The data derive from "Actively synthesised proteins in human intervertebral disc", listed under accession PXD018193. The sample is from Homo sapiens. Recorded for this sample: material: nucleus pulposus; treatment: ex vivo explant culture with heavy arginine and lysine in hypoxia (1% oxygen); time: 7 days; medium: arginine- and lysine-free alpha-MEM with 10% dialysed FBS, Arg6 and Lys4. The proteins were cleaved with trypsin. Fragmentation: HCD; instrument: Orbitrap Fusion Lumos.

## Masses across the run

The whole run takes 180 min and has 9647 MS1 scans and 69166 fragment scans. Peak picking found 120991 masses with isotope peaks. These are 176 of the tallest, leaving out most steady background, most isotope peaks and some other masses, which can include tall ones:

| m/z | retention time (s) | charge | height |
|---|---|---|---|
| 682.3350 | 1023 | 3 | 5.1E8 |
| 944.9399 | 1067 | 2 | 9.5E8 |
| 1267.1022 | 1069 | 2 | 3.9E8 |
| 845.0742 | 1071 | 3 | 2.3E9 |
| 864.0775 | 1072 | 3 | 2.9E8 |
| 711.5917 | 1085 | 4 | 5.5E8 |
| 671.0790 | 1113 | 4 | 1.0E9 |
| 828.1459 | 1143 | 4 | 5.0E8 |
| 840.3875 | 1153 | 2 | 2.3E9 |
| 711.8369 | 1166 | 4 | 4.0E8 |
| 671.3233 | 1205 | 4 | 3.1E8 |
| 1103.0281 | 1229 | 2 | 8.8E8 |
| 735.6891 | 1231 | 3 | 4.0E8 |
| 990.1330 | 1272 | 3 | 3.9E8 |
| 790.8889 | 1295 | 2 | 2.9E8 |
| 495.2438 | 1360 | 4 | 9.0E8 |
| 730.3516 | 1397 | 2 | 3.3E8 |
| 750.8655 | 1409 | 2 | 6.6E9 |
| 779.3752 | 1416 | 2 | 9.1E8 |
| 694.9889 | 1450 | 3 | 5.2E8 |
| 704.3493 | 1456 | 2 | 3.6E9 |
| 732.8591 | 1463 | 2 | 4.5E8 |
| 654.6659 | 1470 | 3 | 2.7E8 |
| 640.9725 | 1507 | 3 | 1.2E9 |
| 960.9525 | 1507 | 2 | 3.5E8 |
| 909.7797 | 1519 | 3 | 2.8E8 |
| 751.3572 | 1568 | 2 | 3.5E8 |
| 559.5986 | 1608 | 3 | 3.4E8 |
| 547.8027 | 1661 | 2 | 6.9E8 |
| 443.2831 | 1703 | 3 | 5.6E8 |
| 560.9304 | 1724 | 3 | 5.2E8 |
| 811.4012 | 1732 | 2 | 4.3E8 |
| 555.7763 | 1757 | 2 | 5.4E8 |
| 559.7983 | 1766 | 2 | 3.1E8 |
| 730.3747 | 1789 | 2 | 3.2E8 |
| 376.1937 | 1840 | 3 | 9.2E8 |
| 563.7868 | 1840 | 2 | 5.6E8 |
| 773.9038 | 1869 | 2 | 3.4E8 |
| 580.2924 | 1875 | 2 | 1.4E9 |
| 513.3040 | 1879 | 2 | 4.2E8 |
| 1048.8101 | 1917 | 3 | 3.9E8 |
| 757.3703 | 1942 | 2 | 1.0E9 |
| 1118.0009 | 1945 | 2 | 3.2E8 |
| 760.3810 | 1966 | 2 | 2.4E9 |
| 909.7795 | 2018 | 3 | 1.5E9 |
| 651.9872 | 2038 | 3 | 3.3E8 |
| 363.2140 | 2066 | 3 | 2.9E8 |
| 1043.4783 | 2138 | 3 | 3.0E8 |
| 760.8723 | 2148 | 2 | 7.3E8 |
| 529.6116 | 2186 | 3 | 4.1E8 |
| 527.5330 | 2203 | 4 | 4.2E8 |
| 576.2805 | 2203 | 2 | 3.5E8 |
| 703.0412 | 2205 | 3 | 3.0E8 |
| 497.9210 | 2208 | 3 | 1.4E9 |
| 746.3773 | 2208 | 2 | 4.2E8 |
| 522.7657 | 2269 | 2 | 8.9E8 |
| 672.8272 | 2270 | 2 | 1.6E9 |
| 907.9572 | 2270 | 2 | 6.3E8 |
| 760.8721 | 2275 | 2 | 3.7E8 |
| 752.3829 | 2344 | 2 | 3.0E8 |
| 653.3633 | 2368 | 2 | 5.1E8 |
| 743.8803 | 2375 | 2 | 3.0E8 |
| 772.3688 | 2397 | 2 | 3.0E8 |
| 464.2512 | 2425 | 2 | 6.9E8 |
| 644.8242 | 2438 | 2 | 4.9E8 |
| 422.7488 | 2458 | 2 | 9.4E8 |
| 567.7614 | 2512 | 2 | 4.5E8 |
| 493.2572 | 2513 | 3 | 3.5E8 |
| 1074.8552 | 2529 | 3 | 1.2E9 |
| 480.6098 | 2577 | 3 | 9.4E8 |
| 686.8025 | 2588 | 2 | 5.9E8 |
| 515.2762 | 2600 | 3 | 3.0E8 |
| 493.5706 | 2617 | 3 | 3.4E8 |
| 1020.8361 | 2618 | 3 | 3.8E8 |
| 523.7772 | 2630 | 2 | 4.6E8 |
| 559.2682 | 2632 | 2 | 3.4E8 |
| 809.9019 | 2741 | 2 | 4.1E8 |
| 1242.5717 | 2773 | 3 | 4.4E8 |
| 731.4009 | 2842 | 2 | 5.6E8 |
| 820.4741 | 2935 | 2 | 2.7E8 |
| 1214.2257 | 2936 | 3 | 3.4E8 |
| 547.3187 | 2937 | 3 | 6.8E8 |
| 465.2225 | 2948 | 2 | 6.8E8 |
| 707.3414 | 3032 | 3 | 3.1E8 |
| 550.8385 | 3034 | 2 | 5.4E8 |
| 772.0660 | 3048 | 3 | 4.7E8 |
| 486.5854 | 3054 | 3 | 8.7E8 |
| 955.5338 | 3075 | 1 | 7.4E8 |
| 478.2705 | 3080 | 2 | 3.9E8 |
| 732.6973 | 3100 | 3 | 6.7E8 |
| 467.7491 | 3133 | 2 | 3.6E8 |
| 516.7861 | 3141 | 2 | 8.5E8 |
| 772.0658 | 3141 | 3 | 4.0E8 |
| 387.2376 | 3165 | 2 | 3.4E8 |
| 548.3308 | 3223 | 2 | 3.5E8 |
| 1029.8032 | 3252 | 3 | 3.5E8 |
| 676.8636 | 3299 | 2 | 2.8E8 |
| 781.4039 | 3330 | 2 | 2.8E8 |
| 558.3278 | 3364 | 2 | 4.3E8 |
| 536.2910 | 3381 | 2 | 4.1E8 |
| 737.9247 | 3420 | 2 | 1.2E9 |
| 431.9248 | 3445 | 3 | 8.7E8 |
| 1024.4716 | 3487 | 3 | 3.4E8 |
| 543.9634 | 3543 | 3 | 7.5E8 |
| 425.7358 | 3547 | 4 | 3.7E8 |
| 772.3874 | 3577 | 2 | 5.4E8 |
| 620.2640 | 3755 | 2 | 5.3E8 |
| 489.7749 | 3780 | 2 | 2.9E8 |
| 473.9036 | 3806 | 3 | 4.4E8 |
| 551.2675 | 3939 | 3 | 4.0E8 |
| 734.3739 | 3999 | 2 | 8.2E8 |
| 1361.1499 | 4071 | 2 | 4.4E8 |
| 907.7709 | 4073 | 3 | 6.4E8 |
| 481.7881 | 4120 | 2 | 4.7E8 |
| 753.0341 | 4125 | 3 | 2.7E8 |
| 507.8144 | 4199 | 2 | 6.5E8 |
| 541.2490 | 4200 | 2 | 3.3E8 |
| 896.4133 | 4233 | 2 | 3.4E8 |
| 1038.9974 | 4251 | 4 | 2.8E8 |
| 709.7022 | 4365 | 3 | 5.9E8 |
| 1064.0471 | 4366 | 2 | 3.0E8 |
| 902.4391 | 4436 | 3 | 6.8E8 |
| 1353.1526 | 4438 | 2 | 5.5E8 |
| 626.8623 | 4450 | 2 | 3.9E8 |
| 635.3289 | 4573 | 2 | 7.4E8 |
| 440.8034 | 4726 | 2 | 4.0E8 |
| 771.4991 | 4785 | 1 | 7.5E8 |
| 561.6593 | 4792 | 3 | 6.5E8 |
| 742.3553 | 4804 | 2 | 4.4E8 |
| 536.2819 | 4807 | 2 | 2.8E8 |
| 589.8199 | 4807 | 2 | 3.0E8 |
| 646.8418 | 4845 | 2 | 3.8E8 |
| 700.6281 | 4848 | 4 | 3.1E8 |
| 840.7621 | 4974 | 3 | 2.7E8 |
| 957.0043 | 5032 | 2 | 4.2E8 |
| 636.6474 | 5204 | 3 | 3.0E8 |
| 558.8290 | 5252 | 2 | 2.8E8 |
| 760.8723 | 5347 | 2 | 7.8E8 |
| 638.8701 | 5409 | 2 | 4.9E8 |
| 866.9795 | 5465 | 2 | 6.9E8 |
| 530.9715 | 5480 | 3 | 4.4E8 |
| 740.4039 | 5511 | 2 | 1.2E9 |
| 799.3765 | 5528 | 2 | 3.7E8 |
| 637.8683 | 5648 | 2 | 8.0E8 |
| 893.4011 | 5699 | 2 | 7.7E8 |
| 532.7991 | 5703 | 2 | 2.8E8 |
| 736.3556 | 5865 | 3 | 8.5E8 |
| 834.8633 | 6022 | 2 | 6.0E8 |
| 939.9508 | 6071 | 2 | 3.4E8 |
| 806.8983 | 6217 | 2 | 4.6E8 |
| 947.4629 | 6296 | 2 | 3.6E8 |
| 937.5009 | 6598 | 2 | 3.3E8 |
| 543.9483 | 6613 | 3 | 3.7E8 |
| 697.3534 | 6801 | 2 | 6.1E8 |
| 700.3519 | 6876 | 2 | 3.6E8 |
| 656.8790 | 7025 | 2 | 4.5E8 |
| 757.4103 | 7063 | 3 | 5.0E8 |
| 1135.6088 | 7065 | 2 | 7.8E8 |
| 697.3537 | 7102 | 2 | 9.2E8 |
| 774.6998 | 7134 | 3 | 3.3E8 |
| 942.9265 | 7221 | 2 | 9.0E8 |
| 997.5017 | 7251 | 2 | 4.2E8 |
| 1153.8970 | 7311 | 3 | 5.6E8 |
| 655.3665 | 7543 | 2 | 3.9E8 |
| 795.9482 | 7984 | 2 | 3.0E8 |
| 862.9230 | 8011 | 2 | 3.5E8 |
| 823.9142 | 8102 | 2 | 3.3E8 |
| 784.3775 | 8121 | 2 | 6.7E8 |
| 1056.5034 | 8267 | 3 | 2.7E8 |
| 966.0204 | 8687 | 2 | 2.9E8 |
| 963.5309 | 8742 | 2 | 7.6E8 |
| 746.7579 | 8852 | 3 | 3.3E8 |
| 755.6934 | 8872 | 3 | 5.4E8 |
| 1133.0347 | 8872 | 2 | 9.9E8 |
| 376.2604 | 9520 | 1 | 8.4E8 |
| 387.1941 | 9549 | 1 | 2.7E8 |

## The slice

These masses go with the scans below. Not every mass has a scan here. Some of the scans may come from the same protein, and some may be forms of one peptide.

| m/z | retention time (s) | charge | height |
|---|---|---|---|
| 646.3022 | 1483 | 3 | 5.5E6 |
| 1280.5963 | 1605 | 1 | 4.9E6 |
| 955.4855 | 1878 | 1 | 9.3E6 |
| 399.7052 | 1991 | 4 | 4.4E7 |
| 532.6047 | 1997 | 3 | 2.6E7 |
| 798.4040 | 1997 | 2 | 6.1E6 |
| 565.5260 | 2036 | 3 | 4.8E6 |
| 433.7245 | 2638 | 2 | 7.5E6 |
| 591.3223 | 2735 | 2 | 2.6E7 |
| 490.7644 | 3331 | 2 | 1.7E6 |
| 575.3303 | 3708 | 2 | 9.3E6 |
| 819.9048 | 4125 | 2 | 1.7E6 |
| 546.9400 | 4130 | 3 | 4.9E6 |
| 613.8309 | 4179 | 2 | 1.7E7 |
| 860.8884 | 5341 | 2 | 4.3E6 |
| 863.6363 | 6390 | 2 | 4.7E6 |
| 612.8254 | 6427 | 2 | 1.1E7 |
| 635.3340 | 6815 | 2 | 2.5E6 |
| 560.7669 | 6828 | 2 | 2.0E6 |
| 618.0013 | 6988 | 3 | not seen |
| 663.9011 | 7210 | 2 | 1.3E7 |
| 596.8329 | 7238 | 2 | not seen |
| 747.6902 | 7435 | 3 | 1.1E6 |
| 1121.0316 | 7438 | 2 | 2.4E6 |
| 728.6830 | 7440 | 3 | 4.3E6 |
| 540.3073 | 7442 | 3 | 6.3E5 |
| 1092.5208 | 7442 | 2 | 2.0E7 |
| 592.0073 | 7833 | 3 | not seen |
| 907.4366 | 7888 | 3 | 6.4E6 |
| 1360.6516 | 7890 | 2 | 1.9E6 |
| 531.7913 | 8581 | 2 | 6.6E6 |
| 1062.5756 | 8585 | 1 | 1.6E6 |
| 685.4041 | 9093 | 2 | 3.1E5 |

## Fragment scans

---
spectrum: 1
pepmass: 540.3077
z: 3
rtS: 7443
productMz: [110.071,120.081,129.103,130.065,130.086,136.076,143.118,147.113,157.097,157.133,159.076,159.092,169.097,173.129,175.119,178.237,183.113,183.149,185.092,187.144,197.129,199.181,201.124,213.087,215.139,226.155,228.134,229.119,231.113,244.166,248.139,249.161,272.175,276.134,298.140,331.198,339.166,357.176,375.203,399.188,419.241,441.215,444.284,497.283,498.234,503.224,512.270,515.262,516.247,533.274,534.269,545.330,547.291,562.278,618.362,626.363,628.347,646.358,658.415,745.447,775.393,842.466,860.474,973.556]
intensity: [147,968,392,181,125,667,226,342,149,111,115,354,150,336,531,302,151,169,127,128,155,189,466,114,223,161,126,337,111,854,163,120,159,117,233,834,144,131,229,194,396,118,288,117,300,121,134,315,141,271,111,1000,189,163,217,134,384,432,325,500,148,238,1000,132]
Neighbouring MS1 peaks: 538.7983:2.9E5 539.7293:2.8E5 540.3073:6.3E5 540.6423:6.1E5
What each peak is:
y1: 147.113
y2: 244.166
y3: 331.198
y4: 444.284
y5: 545.330
y6: 658.415
y7: 745.447
y8: 860.474
y9: 973.556
b2: 276.134
b3: 375.203
b5: 533.274
b6: 646.358
y1-H2O: 129.103
y1-NH3: 130.086
y2-H2O: 226.155
y3-H2O++: 157.097
y8-H2O: 842.466
b5-H2O: 515.262
b5-NH3: 516.247
b6-H2O: 628.347
a2: 248.139
a6: 618.362
int TG: 159.076
int VT-CO: 173.129
int VT-H2O: 183.113
int SP: 185.092
int LT-CO: 187.144
int LT-H2O: 197.129
int VT: 201.124
int LT: 215.139
int ID: 229.119
immonium F: 120.081
Match: QFVTGIIDSLTISPK - 99%
From: Matrilin-2 (MATN2, O00339)

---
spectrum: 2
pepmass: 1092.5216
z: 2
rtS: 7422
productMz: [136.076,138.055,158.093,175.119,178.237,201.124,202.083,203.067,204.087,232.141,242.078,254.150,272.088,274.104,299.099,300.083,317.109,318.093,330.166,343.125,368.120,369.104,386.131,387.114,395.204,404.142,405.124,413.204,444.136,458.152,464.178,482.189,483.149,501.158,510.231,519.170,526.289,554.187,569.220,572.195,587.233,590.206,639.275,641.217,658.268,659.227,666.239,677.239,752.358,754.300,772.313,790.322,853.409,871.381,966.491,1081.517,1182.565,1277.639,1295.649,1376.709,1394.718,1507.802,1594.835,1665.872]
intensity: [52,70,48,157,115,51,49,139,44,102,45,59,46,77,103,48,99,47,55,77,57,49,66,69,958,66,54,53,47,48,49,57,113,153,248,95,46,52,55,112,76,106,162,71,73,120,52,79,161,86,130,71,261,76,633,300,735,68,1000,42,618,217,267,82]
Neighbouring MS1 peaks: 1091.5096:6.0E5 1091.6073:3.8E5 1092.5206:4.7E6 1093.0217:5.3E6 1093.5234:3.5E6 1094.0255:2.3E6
What each peak is:
y1: 175.119
y2: 232.141
y3: 395.204
y4: 510.231
y5: 639.275
y6: 752.358
y7: 853.409
y8: 966.491
y9: 1081.517
y10: 1182.565
y11: 1295.649
y12: 1394.718
y13: 1507.802
y14: 1594.835
y15: 1665.872
b3: 202.083
b4: 317.109
b5: 404.142
b6: 519.170
b7: 590.206
b8: 677.239
b9: 790.322
y1-NH3: 158.093
y11-H2O: 1277.639
y12-H2O: 1376.709
b4-H2O: 299.099
b5-H2O: 386.131
b6-H2O: 501.158
b7-H2O: 572.195
b8-H2O: 659.227
b9-H2O: 772.313
b10-H2O: 871.381
int SL: 201.124
int SD: 203.067
int SDA: 274.104
int DSD-H2O: 300.083
int DSD: 318.093
int ITD: 330.166
int SDSD: 405.124
immonium Y: 136.076
Match: GGSDSDASLVITDLTLEDYGR - 99%
From: Hyaluronan and proteoglycan link protein 1 (HAPLN1, P10915)

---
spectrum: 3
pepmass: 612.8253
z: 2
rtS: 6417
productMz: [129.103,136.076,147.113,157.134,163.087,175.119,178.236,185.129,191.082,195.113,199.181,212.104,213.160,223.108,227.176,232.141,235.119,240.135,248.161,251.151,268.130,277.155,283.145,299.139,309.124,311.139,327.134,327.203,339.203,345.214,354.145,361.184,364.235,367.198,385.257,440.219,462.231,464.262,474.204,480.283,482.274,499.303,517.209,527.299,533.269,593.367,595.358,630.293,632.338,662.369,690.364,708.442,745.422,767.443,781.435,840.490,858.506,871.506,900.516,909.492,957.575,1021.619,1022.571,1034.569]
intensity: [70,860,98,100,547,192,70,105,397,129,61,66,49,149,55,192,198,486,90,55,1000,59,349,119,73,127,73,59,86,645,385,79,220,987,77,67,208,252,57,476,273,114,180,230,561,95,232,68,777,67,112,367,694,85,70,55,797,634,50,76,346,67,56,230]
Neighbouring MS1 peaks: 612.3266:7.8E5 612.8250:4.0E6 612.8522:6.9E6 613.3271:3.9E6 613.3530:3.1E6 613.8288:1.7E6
What each peak is:
y1: 147.113
y2: 248.161
y3: 345.214
y4: 482.274
y5: 595.358
y6: 708.442
y7: 871.506
y8: 1034.569
b1: 191.082
b2: 354.145
b3: 517.209
b4: 630.293
y1-H2O: 129.103
y3-H2O: 327.203
y4-H2O: 464.262
a1: 163.087
int LIH: 364.235
int YYL: 440.219
int YLIH: 527.299
immonium Y: 136.076
Match: [Carbamyl]-FYYLIHPTK - 90%
From: Hyaluronan and proteoglycan link protein 1 (HAPLN1, P10915)

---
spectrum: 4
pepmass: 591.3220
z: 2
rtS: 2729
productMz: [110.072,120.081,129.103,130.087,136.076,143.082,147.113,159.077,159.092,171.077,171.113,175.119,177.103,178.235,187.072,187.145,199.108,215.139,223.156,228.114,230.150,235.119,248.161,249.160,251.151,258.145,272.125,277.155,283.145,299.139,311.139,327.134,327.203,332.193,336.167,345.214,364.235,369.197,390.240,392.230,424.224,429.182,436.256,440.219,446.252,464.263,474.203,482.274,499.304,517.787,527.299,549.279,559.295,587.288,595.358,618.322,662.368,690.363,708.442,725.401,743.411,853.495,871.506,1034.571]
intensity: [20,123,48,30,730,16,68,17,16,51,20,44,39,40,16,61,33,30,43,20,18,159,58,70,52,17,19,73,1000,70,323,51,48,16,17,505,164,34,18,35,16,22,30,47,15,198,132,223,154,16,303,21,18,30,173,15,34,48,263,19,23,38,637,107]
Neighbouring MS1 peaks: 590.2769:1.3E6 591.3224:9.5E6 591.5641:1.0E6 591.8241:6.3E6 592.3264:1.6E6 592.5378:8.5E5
Compared with scan 3, this peptide measures about 43.01 Da lighter. Shared peaks include scan 3's y1, y2, y3, y4, y5, y6, y7 and y8. Moved by the same mass: that scan's b2 to 311.139, b3 to 474.203, b4 to 587.288.
What each peak is:
y1: 147.113
y2: 248.161
y3: 345.214
y4: 482.274
y5: 595.358
y6: 708.442
y7: 871.506
y7++: 436.256
y8: 1034.571
y8++: 517.787
b2: 311.139
b3: 474.203
b4: 587.288
y1-H2O: 129.103
y1-NH3: 130.087
y2-H2O: 230.150
y3-H2O: 327.203
y4-H2O: 464.263
y7-H2O: 853.495
a2: 283.145
a4: 559.295
int PT-CO: 171.113
int PT: 199.108
int IH-CO: 223.156
int HP: 235.119
int YL-CO: 249.160
int IH: 251.151
int YL: 277.155
int YY-CO: 299.139
int YY: 327.134
int HPT: 336.167
int LIH: 364.235
int YLI: 390.240
int YYL: 440.219
int YLIH: 527.299
immonium H: 110.072
immonium F: 120.081
immonium Y: 136.076
Match: FYYLIHPTK - 99%
From: Hyaluronan and proteoglycan link protein 1 (HAPLN1, P10915)

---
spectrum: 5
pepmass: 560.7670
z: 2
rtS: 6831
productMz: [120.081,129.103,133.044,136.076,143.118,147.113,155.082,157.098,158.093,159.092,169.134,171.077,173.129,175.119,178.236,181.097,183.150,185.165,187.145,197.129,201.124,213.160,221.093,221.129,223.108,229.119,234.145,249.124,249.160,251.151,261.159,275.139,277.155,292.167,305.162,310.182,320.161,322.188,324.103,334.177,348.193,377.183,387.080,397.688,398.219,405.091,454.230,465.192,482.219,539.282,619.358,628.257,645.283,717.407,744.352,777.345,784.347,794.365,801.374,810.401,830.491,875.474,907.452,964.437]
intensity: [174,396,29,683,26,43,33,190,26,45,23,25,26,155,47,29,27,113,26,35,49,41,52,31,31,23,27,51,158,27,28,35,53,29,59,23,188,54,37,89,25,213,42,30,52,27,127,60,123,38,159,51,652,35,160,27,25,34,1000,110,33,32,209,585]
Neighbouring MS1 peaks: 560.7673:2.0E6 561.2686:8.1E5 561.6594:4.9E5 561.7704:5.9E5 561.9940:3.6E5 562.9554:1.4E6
What each peak is:
y1: 175.119
y2: 322.188
y3: 482.219
y4: 645.283
y5: 744.352
y6: 801.374
y7: 964.437
b1: 157.098
b2: 320.161
b3: 377.183
y1-NH3: 158.093
y2-NH3: 305.162
y3-NH3: 465.192
y4-NH3: 628.257
y6-NH3: 784.347
a1: 129.103
a2: 292.167
int YG: 221.093
int YC[Carbamidomethyl]: 324.103
immonium F: 120.081
immonium C(cam): 133.044
immonium Y: 136.076
Match: [Carbamyl]-LYGVYC[Carbamidomethyl]FR - 90%
From: Hyaluronan and proteoglycan link protein 1 (HAPLN1, P10915)

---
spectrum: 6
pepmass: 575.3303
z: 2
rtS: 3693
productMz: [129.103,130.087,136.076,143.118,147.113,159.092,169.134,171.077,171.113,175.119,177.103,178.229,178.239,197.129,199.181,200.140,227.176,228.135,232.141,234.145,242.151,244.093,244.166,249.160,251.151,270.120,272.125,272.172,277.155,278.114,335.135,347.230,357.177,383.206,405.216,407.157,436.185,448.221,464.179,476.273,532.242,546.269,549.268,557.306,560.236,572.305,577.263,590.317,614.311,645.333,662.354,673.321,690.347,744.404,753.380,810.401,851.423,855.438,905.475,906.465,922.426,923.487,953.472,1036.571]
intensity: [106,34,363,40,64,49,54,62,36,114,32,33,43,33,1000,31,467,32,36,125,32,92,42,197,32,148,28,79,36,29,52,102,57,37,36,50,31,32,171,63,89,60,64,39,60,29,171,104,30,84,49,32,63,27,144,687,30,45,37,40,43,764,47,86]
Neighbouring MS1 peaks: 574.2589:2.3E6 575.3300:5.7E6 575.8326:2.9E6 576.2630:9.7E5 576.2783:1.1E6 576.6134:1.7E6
What each peak is:
y1: 147.113
y2: 234.145
y3: 347.230
y4: 476.273
y5: 590.317
y6: 753.380
y7: 810.401
y8: 923.487
y9: 1036.571
b2: 227.176
y1-H2O: 129.103
y1-NH3: 130.087
y5-H2O: 572.305
y8-H2O: 905.475
y8-NH3: 906.465
a2: 199.181
int LG-CO: 143.118
int LG: 171.113
int NE: 244.093
int YN: 278.114
int GYN: 335.135
int NEI: 357.177
int YNE: 407.157
int LGYN: 448.221
int GYNE: 464.179
immonium Y: 136.076
Match: LLLGYNEISK - 99%
From: Osteomodulin (OMD, Q99983)

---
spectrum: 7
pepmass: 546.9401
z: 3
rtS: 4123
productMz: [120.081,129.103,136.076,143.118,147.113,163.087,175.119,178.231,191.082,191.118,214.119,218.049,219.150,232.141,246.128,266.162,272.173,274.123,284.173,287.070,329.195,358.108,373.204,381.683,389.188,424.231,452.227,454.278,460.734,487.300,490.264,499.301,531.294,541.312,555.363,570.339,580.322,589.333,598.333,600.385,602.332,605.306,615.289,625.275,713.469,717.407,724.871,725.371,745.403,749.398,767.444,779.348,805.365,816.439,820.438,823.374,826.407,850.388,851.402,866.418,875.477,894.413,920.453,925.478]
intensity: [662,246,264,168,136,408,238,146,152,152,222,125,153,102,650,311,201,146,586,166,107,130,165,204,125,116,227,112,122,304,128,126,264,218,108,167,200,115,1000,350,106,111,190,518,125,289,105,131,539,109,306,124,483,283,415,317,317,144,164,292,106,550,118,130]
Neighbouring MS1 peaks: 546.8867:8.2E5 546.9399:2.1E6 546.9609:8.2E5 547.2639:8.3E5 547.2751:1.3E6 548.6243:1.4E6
What each peak is:
y1: 147.113
y2: 284.173
y4: 454.278
y5: 541.312
y6: 598.333
y7: 745.403
y7++: 373.204
y8: 816.439
y13++: 724.871
b1: 191.082
b4: 625.275
b6: 823.374
b7: 894.413
y1-H2O: 129.103
y2-H2O: 266.162
y6-H2O: 580.322
b6-H2O: 805.365
a1: 163.087
a7: 866.418
immonium F: 120.081
immonium Y: 136.076
y13++ isotope: 725.371
Match: [Carbamyl]-FYRDPTAFGSGIHK - 85% / another sequence or form - 15%
From: Hyaluronan and proteoglycan link protein 1 (HAPLN1, P10915)

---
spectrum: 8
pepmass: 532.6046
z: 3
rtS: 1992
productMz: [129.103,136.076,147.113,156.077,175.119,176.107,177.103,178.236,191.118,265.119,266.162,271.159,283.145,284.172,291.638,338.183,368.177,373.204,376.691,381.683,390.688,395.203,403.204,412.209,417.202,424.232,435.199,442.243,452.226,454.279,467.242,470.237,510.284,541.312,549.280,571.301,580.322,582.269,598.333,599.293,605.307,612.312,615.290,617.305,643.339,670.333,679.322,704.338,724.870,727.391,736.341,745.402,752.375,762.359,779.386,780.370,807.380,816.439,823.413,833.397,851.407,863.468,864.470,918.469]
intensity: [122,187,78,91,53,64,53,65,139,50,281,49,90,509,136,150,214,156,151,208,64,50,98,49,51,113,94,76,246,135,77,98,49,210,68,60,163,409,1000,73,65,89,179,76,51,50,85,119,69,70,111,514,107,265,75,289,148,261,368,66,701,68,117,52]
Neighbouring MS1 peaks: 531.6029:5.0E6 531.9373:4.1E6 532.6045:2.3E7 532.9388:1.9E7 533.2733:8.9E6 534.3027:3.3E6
Relative to scan 7, the neutral mass is about 43.01 Da lighter. The peaks in common include that scan's y2, y4, y5, y6, y7, y7++, y8 and y13++. Moved by the same mass: scan 7's b4 to 582.269, b6 to 780.370, b7 to 851.407.
What each peak is:
y1: 147.113
y2: 284.172
y4: 454.279
y5: 541.312
y5++: 271.159
y6: 598.333
y7: 745.402
y7++: 373.204
y8: 816.439
y12++: 643.339
y13++: 724.870
b3: 467.242
b4: 582.269
b4++: 291.638
b5: 679.322
b6: 780.370
b6++: 390.688
b7: 851.407
y1-H2O: 129.103
y2-H2O: 266.162
y6-H2O: 580.322
y7-H2O: 727.391
b6-H2O: 762.359
b6-H2O++: 381.683
b7-H2O: 833.397
b7-H2O++: 417.202
a2: 283.145
a6: 752.375
a7: 823.413
int SGIH: 395.203
int YRD: 435.199
int RDPT: 470.237
immonium Y: 136.076
Match: FYRDPTAFGSGIHK - 99%
From: Hyaluronan and proteoglycan link protein 1 (HAPLN1, P10915)

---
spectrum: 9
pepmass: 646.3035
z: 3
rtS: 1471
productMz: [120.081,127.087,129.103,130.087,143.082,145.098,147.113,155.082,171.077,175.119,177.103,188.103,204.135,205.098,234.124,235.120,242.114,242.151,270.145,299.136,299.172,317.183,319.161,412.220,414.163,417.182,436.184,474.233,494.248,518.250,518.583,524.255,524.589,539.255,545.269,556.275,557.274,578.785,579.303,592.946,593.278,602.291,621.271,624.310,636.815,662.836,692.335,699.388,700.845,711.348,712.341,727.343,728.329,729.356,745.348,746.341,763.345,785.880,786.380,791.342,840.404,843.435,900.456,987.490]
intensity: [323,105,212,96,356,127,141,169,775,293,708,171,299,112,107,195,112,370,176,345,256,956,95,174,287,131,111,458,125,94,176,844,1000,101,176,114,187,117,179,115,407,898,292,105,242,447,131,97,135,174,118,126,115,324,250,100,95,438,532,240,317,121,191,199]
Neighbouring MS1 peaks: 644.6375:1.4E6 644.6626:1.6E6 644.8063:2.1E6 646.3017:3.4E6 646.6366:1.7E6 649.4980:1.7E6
What each peak is: -
Match: unidentified

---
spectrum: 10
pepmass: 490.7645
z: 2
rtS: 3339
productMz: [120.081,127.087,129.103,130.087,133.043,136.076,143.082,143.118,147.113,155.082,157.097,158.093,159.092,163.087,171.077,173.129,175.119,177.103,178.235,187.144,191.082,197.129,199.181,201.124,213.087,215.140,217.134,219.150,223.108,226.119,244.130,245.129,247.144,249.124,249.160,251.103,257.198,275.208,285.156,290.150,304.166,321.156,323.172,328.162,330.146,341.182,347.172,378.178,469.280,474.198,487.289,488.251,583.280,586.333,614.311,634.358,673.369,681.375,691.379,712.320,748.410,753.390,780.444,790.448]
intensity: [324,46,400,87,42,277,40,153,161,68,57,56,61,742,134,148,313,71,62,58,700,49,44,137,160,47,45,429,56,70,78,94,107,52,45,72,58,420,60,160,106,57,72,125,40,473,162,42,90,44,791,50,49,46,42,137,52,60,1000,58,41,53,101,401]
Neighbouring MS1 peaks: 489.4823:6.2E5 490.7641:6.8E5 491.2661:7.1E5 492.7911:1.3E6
What each peak is:
y1: 147.113
y2: 275.208
y4: 487.289
y5: 634.358
y6: 691.379
y7: 790.448
b1: 191.082
b2: 290.150
b3: 347.172
y1-H2O: 129.103
y1-NH3: 130.087
y2-H2O: 257.198
y4-H2O: 469.280
y6-H2O: 673.369
a1: 163.087
int VG: 157.097
int PD: 213.087
int FP-CO: 217.134
int DK: 244.130
int FP: 245.129
int VGF: 304.166
int PDK: 341.182
int FPDK: 488.251
immonium F: 120.081
Match: [Carbamyl]-FVGFPDKK - 90%
From: Hyaluronan and proteoglycan link protein 1 (HAPLN1, P10915)

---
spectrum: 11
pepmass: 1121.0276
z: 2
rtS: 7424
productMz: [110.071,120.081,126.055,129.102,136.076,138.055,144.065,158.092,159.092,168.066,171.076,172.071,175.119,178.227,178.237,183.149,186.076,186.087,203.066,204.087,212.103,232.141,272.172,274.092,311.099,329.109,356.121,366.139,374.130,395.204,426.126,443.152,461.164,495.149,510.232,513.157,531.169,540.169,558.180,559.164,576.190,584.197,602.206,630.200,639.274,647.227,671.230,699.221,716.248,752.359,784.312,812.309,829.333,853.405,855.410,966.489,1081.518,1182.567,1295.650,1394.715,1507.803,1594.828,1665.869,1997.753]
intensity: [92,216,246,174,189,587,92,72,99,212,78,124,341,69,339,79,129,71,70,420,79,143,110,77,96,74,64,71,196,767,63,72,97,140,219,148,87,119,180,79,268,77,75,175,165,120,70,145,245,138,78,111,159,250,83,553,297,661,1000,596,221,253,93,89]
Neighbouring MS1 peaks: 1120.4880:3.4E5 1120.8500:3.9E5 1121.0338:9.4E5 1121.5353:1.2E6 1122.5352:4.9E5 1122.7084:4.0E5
Compared with scan 2, this peptide measures about 57.01 Da heavier. Recurring here: scan 2's y8, y9, y10, y11, y12, y13, y14 and y15. Shifted by that mass: scan 2's b4 to 374.130, b5 to 461.164, b6 to 576.190, b7 to 647.227.
What each peak is:
y1: 175.119
y2: 232.141
y3: 395.204
y4: 510.232
y5: 639.274
y6: 752.359
y7: 853.405
y8: 966.489
y9: 1081.518
y10: 1182.567
y11: 1295.650
y12: 1394.715
y13: 1507.803
y14: 1594.828
y15: 1665.869
b2: 172.071
b4: 374.130
b5: 461.164
b6: 576.190
b7: 647.227
y1-NH3: 158.092
b4-H2O: 356.121
b5-H2O: 443.152
b6-H2O: 558.180
b8-H2O: 716.248
b9-H2O: 829.333
int SD: 203.066
immonium Y: 136.076
Match: [Carbamidomethyl]-GGSDSDASLVITDLTLEDYGR - 60% / another sequence or form - 40%
From: Hyaluronan and proteoglycan link protein 1 (HAPLN1, P10915), if the peptide is right

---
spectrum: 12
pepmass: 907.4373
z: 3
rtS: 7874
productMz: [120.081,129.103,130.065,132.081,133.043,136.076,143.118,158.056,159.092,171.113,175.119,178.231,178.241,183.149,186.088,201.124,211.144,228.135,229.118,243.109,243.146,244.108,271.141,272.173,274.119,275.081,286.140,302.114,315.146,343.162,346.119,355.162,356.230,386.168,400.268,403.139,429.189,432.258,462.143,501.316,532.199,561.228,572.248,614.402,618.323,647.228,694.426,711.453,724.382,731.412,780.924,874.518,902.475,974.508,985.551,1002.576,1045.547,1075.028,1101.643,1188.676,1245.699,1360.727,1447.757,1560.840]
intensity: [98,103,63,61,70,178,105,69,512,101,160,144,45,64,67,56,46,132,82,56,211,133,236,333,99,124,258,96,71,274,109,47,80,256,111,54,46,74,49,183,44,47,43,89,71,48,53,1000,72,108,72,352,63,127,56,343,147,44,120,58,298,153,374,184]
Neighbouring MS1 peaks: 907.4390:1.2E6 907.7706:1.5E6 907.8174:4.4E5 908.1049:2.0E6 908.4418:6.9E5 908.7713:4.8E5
What each peak is:
y1: 175.119
y2: 272.173
y3: 400.268
y4: 501.316
y5: 614.402
y6: 711.453
y6++: 356.230
y7: 874.518
y8: 1002.576
y9: 1101.643
y10: 1188.676
y11: 1245.699
y12: 1360.727
y13: 1447.757
y13++: 724.382
y14: 1560.840
y14++: 780.924
y16++: 902.475
y19++: 1075.028
b2: 158.056
b3: 271.141
b4: 386.168
b5: 572.248
y6-NH3: 694.426
y8-NH3: 985.551
a3: 243.146
int GL-CO: 143.118
int GL: 171.113
int PI-CO: 183.149
int NA: 186.088
int LS: 201.124
int PI: 211.144
int VQ: 228.135
int LD: 229.118
int NAG: 243.109
int GW: 244.108
int DW-CO: 274.119
int C[Carbamidomethyl]N: 275.081
int GLD: 286.140
int DW: 302.114
int AGW: 315.146
int C[Carbamidomethyl]NA: 346.119
int C[Carbamidomethyl]NAG: 403.139
int NAGW: 429.189
int DWC[Carbamidomethyl]: 462.143
int WC[Carbamidomethyl]NA: 532.199
immonium C(cam): 133.043
immonium Y: 136.076
immonium W: 159.092
Match: [Carbamyl]-GGLDWC[Carbamidomethyl]NAGWLSDGSVQYPITKPR - 90%
From: Hyaluronan and proteoglycan link protein 1 (HAPLN1, P10915)

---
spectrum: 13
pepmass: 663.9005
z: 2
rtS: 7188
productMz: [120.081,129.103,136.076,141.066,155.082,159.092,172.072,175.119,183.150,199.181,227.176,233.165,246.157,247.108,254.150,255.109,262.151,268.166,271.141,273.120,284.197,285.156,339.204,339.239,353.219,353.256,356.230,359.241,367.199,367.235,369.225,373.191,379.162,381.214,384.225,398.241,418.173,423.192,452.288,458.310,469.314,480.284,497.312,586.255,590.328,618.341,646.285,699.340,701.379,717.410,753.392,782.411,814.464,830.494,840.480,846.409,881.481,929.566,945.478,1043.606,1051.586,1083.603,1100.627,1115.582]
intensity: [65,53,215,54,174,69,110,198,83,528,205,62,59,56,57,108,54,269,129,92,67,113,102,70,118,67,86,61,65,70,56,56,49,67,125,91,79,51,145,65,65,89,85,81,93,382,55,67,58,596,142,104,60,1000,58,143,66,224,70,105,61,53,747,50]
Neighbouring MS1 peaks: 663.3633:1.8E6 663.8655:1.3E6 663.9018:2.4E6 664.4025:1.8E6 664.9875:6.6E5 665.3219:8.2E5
What each peak is:
y1: 175.119
y2: 246.157
y3: 359.241
y4: 458.310
y5: 618.341
y6: 717.410
y7: 830.494
y8: 929.566
y9: 1043.606
y10: 1100.627
b2: 227.176
b3: 284.197
b4: 398.241
b5: 497.312
y10-NH3: 1083.603
b4-NH3: 381.214
b5-NH3: 480.284
a2: 199.181
a5: 469.314
int GN: 172.072
int GNV: 271.141
int LGN: 285.156
int LVC[Carbamidomethyl]: 373.191
int LGNV: 384.225
Match: LLGNVLVC[Carbamidomethyl]VLAR - 99%
From: Hemoglobin subunit delta (HBD, P02042) (or a close relative)

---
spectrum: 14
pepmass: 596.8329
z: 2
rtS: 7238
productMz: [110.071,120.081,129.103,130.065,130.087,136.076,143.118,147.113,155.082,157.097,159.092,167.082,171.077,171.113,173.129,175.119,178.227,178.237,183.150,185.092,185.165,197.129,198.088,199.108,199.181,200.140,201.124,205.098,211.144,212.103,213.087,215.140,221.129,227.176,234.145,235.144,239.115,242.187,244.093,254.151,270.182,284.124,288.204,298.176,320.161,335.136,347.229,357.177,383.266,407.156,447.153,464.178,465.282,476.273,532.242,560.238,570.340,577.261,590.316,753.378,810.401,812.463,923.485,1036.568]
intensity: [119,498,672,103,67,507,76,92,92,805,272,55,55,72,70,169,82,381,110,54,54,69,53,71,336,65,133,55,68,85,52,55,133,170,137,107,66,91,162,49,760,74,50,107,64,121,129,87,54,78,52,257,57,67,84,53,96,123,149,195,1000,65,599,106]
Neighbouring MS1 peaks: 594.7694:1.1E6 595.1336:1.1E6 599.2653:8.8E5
Against scan 6, this peptide measures about 43.01 Da heavier. Shared peaks include that scan's y2, y3, y4, y5, y6, y7, y8 and y9. Shifted by that mass: scan 6's b2 to 270.182.
What each peak is:
y1: 147.113
y2: 234.145
y3: 347.229
y4: 476.273
y5: 590.316
y6: 753.378
y7: 810.401
y8: 923.485
y9: 1036.568
b1: 157.097
b2: 270.182
b3: 383.266
y1-NH3: 130.087
a1: 129.103
a2: 242.187
int LG-CO: 143.118
int LG: 171.113
int IS-CO: 173.129
int LL-CO: 199.181
int IS: 201.124
int LL: 227.176
int NE: 244.093
int GYN: 335.136
int NEI: 357.177
int YNE: 407.156
int GYNE: 464.178
immonium Y: 136.076
Match: [Carbamyl]-LLLGYNEISK - 90%
From: Osteomodulin (OMD, Q99983)

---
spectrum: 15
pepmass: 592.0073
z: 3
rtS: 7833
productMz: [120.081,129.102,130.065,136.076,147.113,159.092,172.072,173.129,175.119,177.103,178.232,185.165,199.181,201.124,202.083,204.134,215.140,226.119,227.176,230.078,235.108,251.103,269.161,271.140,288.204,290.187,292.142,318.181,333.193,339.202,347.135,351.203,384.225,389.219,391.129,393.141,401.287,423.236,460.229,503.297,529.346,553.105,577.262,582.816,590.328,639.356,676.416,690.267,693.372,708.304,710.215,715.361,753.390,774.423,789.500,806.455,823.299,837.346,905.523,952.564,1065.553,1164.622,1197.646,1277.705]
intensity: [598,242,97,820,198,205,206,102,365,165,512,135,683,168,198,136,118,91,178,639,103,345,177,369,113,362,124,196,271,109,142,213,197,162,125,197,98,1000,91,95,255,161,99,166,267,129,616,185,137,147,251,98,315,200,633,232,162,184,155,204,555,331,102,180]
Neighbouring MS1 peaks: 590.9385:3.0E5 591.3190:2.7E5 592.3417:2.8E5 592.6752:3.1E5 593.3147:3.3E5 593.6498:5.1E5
Against scan 13, the neutral mass is about 447.21 Da heavier. The peaks in common include scan 13's b2. Moved by the same mass: that scan's y2 to 693.372 (y6 here), y3 to 806.455 (y7 here), y4 to 905.523 (y8 here), y5 to 1065.553 (y9 here), y6 to 1164.622 (y10 here).
What each peak is:
y1: 147.113
y2: 204.134
y3: 351.203
y6: 693.372
y7: 806.455
y8: 905.523
y9: 1065.553
y10: 1164.622
y10++: 582.816
y11: 1277.705
y11++: 639.356
y14++: 774.423
b2: 227.176
y1-H2O: 129.102
y3-H2O: 333.193
a2: 199.181
int GNV: 271.140
int LGNV: 384.225
immonium F: 120.081
Match: LLGNVLVC[Carbamidomethyl]VLARN[Deamidated]FGK - 98%
From: Hemoglobin subunit delta (HBD, P02042) (or a close relative)

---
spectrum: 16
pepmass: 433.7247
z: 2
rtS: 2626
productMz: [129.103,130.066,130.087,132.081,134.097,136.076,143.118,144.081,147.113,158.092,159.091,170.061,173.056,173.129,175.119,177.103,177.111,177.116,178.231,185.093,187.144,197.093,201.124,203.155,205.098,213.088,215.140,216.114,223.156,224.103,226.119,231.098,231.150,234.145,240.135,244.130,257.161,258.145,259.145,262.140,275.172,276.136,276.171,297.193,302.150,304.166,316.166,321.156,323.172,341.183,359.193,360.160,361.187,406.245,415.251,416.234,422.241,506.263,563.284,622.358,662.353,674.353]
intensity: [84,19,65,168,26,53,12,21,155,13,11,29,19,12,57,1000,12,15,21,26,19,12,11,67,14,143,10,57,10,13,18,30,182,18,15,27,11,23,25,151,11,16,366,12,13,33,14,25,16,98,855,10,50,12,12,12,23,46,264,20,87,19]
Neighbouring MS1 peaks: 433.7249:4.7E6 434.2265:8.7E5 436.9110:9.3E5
What each peak is:
y1: 147.113
y2: 262.140
y3: 359.193
y4: 506.263
y5: 563.284
y6: 662.353
b1: 205.098
b2: 304.166
b3: 361.187
y1-H2O: 129.103
y1-NH3: 130.087
y2-H2O: 244.130
y3-H2O: 341.183
a1: 177.103
a2: 276.171
int PD-CO: 185.093
int PD: 213.088
int GFP: 302.150
Match: [Carbamidomethyl]-FVGFPDK - 90%
From: Hyaluronan and proteoglycan link protein 1 (HAPLN1, P10915)

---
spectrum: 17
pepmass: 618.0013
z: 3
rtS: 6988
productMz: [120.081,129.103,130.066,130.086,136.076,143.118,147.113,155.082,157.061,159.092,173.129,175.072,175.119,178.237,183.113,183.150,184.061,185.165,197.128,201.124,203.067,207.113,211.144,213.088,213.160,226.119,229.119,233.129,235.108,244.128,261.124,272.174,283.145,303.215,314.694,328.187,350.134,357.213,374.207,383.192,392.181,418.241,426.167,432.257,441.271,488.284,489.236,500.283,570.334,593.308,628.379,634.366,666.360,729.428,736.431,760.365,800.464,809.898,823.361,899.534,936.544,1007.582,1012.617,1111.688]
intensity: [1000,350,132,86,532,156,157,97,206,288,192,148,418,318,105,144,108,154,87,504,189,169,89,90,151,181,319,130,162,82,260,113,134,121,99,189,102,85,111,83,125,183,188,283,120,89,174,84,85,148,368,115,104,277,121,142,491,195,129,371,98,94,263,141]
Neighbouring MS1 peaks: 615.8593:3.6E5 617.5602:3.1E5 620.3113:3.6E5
What each peak is:
y1: 147.113
y2: 303.215
y3: 418.241
y5: 628.379
y5++: 314.694
y6: 729.428
y7: 800.464
y8: 899.534
y9: 1012.617
y10: 1111.688
b2: 203.067
b3: 350.134
y1-H2O: 129.103
y1-NH3: 130.086
a2: 175.072
int DIV: 328.187
int YDI: 392.181
int DFY: 426.167
int DIVL: 441.271
immonium F: 120.081
immonium Y: 136.076
Match: SDFYDIVLVATPLN[Deamidated]RK - 99%
From: Prenylcysteine oxidase 1 (PCYOX1, Q9UHG3)

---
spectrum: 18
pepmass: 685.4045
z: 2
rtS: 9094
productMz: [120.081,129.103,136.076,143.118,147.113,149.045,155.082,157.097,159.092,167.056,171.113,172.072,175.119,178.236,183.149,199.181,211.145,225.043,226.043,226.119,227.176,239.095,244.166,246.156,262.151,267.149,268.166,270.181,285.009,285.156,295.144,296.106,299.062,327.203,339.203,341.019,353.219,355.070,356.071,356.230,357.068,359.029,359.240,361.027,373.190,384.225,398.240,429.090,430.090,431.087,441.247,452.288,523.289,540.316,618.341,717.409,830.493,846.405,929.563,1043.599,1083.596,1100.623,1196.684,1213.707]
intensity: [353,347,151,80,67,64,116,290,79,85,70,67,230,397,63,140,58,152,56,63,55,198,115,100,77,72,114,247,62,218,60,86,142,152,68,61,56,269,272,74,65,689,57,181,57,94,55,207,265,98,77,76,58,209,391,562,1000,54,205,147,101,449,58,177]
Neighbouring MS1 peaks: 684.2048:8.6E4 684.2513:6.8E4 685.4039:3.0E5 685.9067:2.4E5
Against scan 13, the neutral mass is about 43.01 Da heavier. Recurring here: that scan's y2, y3, y5, y6, y7, y8, y9 and y10. Shifted by that mass: that scan's b2 to 270.181, b3 to 327.203, b4 to 441.247, b5 to 540.316.
What each peak is:
y1: 175.119
y2: 246.156
y3: 359.240
y5: 618.341
y6: 717.409
y7: 830.493
y8: 929.563
y9: 1043.599
y10: 1100.623
y11: 1213.707
b1: 157.097
b2: 270.181
b3: 327.203
b4: 441.247
b5: 540.316
y10-NH3: 1083.596
y11-NH3: 1196.684
b5-NH3: 523.289
a1: 129.103
int LG-CO: 143.118
int LG: 171.113
int GN: 172.072
int LGN: 285.156
int LVC[Carbamidomethyl]: 373.190
int LGNV: 384.225
Match: [Carbamyl]-LLGNVLVC[Carbamidomethyl]VLAR - 80% / another sequence or form - 20%
From: Hemoglobin subunit delta (HBD, P02042) (or a close relative), if the peptide is right

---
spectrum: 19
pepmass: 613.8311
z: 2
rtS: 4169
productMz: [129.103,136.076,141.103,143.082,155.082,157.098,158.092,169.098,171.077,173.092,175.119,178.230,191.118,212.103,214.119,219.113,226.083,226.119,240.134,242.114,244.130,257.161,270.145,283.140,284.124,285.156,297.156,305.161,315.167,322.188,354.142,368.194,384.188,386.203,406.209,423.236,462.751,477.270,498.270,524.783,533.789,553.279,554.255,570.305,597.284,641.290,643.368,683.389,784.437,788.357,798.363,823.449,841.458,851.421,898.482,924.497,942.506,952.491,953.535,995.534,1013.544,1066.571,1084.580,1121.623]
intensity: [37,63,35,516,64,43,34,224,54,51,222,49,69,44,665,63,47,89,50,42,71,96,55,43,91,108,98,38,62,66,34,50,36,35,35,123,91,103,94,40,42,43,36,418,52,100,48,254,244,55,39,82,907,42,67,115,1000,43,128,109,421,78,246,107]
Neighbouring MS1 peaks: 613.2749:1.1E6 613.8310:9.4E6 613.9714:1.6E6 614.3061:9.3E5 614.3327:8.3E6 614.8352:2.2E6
What each peak is:
y1: 175.119
y2: 322.188
y3: 423.236
y4: 570.305
y5: 683.389
y6: 784.437
y7: 841.458
y8: 942.506
y9: 1013.544
y10: 1084.580
b2: 143.082
b3: 214.119
b4: 285.156
b5: 386.203
y1-NH3: 158.092
y2-NH3: 305.161
y3-NH3: 406.209
y4-NH3: 553.279
y7-H2O: 823.449
y8-H2O: 924.497
y8-H2O++: 462.751
y9-H2O: 995.534
y9-H2O++: 498.270
y10-H2O: 1066.571
y10-H2O++: 533.789
b5-H2O: 368.194
a4: 257.161
int AT-H2O: 155.082
int AT: 173.092
int AAT-H2O: 226.119
int AAT: 244.130
int AAAT: 315.167
Match: AAAATGTIFTFR - 99%
From: Plasma serine protease inhibitor (SERPINA5, P05154)

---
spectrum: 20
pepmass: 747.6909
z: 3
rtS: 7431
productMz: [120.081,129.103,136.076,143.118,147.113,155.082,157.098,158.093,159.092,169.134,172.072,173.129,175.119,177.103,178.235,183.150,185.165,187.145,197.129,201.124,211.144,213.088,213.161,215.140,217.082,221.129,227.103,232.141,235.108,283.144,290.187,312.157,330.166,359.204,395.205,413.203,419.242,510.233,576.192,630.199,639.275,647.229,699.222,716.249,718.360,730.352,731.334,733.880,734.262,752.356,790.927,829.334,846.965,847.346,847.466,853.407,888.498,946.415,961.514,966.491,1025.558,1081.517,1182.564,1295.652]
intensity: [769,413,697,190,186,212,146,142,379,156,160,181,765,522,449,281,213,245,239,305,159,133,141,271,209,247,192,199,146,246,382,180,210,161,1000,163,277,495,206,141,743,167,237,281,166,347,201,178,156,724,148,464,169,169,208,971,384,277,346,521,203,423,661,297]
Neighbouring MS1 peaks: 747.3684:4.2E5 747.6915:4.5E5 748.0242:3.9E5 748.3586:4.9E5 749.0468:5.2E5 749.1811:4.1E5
What each peak is:
y1: 175.119
y2: 232.141
y3: 395.205
y4: 510.233
y5: 639.275
y6: 752.356
y7: 853.407
y8: 966.491
y9: 1081.517
y10: 1182.564
y11: 1295.652
b2: 172.072
b6: 576.192
b7: 647.229
b8: 734.262
b9: 847.346
b10: 946.415
y1-NH3: 158.093
b8-H2O: 716.249
b9-H2O: 829.334
int SL-CO: 173.129
int LV-CO: 185.165
int IT-CO: 187.145
int IT-H2O: 197.129
int SL: 201.124
int LV: 213.161
int IT: 215.140
int TD: 217.082
int ITD-H2O: 312.157
int ITD: 330.166
immonium Y: 136.076
Match: [Carbamidomethyl]-GGSDSDASLVITDLTLEDYGR - 40% / GGSDSD[Carbamidomethyl]ASLVITDLTLEDYGR - 5% / GGSD[Carbamidomethyl]SDASLVITDLTLEDYGR - 5% / another sequence or form - 50%
Positional isomers that this scan does not fully resolve.
From: Hyaluronan and proteoglycan link protein 1 (HAPLN1, P10915), if the peptide is right

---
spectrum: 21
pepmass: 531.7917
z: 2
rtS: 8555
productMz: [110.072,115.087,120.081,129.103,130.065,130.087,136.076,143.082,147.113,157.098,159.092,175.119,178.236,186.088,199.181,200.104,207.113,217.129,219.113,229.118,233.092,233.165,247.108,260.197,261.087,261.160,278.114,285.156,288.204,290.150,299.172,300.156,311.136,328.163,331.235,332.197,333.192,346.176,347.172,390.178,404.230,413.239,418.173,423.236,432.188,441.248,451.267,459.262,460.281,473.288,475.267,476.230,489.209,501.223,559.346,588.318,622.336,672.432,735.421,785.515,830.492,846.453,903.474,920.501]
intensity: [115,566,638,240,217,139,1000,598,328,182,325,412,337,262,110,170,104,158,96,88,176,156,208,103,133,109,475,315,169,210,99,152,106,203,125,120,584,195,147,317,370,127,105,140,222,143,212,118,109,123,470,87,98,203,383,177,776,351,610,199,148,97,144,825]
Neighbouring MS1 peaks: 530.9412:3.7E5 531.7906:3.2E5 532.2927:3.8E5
What each peak is:
y1: 147.113
y2: 333.192
y3: 404.230
y4: 475.267
y5: 622.336
y6: 735.421
y8: 920.501
b1: 143.082
b2: 200.104
b3: 328.163
b4: 441.248
b5: 588.318
y1-H2O: 129.103
y1-NH3: 130.087
y7-NH3: 846.453
y8-NH3: 903.474
b3-NH3: 311.136
b4-H2O: 423.236
a1: 115.087
int GQ: 186.088
int FA: 219.113
int IF-CO: 233.165
int IF: 261.160
int FAA: 290.150
int GQI: 299.172
int IFA: 332.197
int FAAW: 476.230
immonium F: 120.081
immonium W: 159.092
Match: [Carbamyl]-VGQIFAAWK - 85% / another sequence or form - 15%
From: Hyaluronan and proteoglycan link protein 1 (HAPLN1, P10915) (or a close relative)

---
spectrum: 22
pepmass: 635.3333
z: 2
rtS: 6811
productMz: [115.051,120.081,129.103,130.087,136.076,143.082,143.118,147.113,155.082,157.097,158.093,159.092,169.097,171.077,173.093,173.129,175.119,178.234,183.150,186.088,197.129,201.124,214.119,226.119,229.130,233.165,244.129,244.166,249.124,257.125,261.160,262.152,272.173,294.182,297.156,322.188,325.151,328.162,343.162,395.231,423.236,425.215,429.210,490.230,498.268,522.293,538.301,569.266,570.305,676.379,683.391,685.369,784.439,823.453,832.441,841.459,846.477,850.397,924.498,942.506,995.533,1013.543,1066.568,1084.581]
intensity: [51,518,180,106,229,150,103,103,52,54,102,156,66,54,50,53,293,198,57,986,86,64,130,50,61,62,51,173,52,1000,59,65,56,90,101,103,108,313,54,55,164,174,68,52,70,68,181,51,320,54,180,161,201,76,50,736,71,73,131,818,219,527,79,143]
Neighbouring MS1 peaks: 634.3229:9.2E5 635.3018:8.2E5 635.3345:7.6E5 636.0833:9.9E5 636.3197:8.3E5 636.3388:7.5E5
Against scan 19, the neutral mass is about 43.00 Da heavier. Shared peaks include that scan's y3, y4, y5, y6, y7, y8, y9 and y10. Moved by the same mass: that scan's b2 to 186.088, b3 to 257.125, b4 to 328.162, b5 to 429.210.
What each peak is:
y1: 175.119
y2: 322.188
y3: 423.236
y4: 570.305
y5: 683.391
y6: 784.439
y7: 841.459
y8: 942.506
y9: 1013.543
y10: 1084.581
b1: 115.051
b2: 186.088
b3: 257.125
b4: 328.162
b5: 429.210
y7-H2O: 823.453
y8-H2O: 924.498
y9-H2O: 995.533
y9-H2O++: 498.268
y10-H2O: 1066.568
b7-H2O: 569.266
a2: 158.093
a3: 229.130
int AA: 143.082
int AT-H2O: 155.082
int AT: 173.093
int AAA: 214.119
int AAT-H2O: 226.119
int IF-CO: 233.165
int AAT: 244.129
int FT: 249.124
int IF: 261.160
immonium F: 120.081
Match: [Carbamyl]-AAAATGTIFTFR - 85% / another sequence or form - 15%
From: Plasma serine protease inhibitor (SERPINA5, P05154)

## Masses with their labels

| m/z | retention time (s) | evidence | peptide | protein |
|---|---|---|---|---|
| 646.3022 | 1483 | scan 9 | unlabelled | - |
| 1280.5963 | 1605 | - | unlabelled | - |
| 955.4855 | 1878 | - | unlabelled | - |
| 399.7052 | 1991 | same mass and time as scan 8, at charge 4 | FYRDPTAFGSGIHK | HAPLN1 |
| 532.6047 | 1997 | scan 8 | FYRDPTAFGSGIHK | HAPLN1 |
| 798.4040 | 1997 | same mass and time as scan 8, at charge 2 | FYRDPTAFGSGIHK | HAPLN1 |
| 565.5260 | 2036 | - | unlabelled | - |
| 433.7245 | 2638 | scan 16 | [Carbamidomethyl]-FVGFPDK | HAPLN1 |
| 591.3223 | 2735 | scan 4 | FYYLIHPTK | HAPLN1 |
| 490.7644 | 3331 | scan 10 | [Carbamyl]-FVGFPDKK | HAPLN1 |
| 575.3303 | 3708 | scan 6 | LLLGYNEISK | OMD |
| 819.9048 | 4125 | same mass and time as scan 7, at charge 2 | [Carbamyl]-FYRDPTAFGSGIHK | HAPLN1 |
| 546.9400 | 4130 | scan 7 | [Carbamyl]-FYRDPTAFGSGIHK | HAPLN1 |
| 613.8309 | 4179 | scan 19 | AAAATGTIFTFR | SERPINA5 |
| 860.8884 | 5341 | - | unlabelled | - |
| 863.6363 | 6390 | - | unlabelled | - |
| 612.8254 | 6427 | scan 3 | [Carbamyl]-FYYLIHPTK | HAPLN1 |
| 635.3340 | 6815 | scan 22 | [Carbamyl]-AAAATGTIFTFR | SERPINA5 |
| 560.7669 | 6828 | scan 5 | [Carbamyl]-LYGVYC[Carbamidomethyl]FR | HAPLN1 |
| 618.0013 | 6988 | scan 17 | SDFYDIVLVATPLN[Deamidated]RK | PCYOX1 |
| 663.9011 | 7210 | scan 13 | LLGNVLVC[Carbamidomethyl]VLAR | HBD (or a close relative) |
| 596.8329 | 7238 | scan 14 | [Carbamyl]-LLLGYNEISK | OMD |
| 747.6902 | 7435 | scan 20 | [Carbamidomethyl]-GGSDSDASLVITDLTLEDYGR (only a guess) | HAPLN1, if the peptide is right |
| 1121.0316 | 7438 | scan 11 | [Carbamidomethyl]-GGSDSDASLVITDLTLEDYGR (uncertain) | HAPLN1, if the peptide is right |
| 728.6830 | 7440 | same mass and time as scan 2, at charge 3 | GGSDSDASLVITDLTLEDYGR | HAPLN1 |
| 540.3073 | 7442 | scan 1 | QFVTGIIDSLTISPK | MATN2 |
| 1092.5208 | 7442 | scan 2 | GGSDSDASLVITDLTLEDYGR | HAPLN1 |
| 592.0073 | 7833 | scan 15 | LLGNVLVC[Carbamidomethyl]VLARN[Deamidated]FGK | HBD (or a close relative) |
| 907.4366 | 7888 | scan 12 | [Carbamyl]-GGLDWC[Carbamidomethyl]NAGWLSDGSVQYPITKPR | HAPLN1 |
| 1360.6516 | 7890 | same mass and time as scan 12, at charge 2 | [Carbamyl]-GGLDWC[Carbamidomethyl]NAGWLSDGSVQYPITKPR | HAPLN1 |
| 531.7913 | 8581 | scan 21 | [Carbamyl]-VGQIFAAWK | HAPLN1 (or a close relative) |
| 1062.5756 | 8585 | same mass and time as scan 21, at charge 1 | [Carbamyl]-VGQIFAAWK | HAPLN1 (or a close relative) |
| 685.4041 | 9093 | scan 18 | [Carbamyl]-LLGNVLVC[Carbamidomethyl]VLAR (uncertain) | HBD (or a close relative), if the peptide is right |

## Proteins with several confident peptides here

- Scans 2, 3, 4, 5, 7, 8, 10, 12, 16 and 21: 8 peptides of Hyaluronan and proteoglycan link protein 1 (HAPLN1, P10915). These scans cover residues 63-76, 116-136, 200-223, 261-269, 289-297, 334-341 and 344-351 of its 354 residues. 1 of the peptides could also come from a close relative. Scans 11 and 20 may belong here too.
- Scans 13 and 15: 2 peptides of Hemoglobin subunit delta (HBD, P02042). These scans cover residues 106-121 of its 147 residues. Scan 18 may belong here too.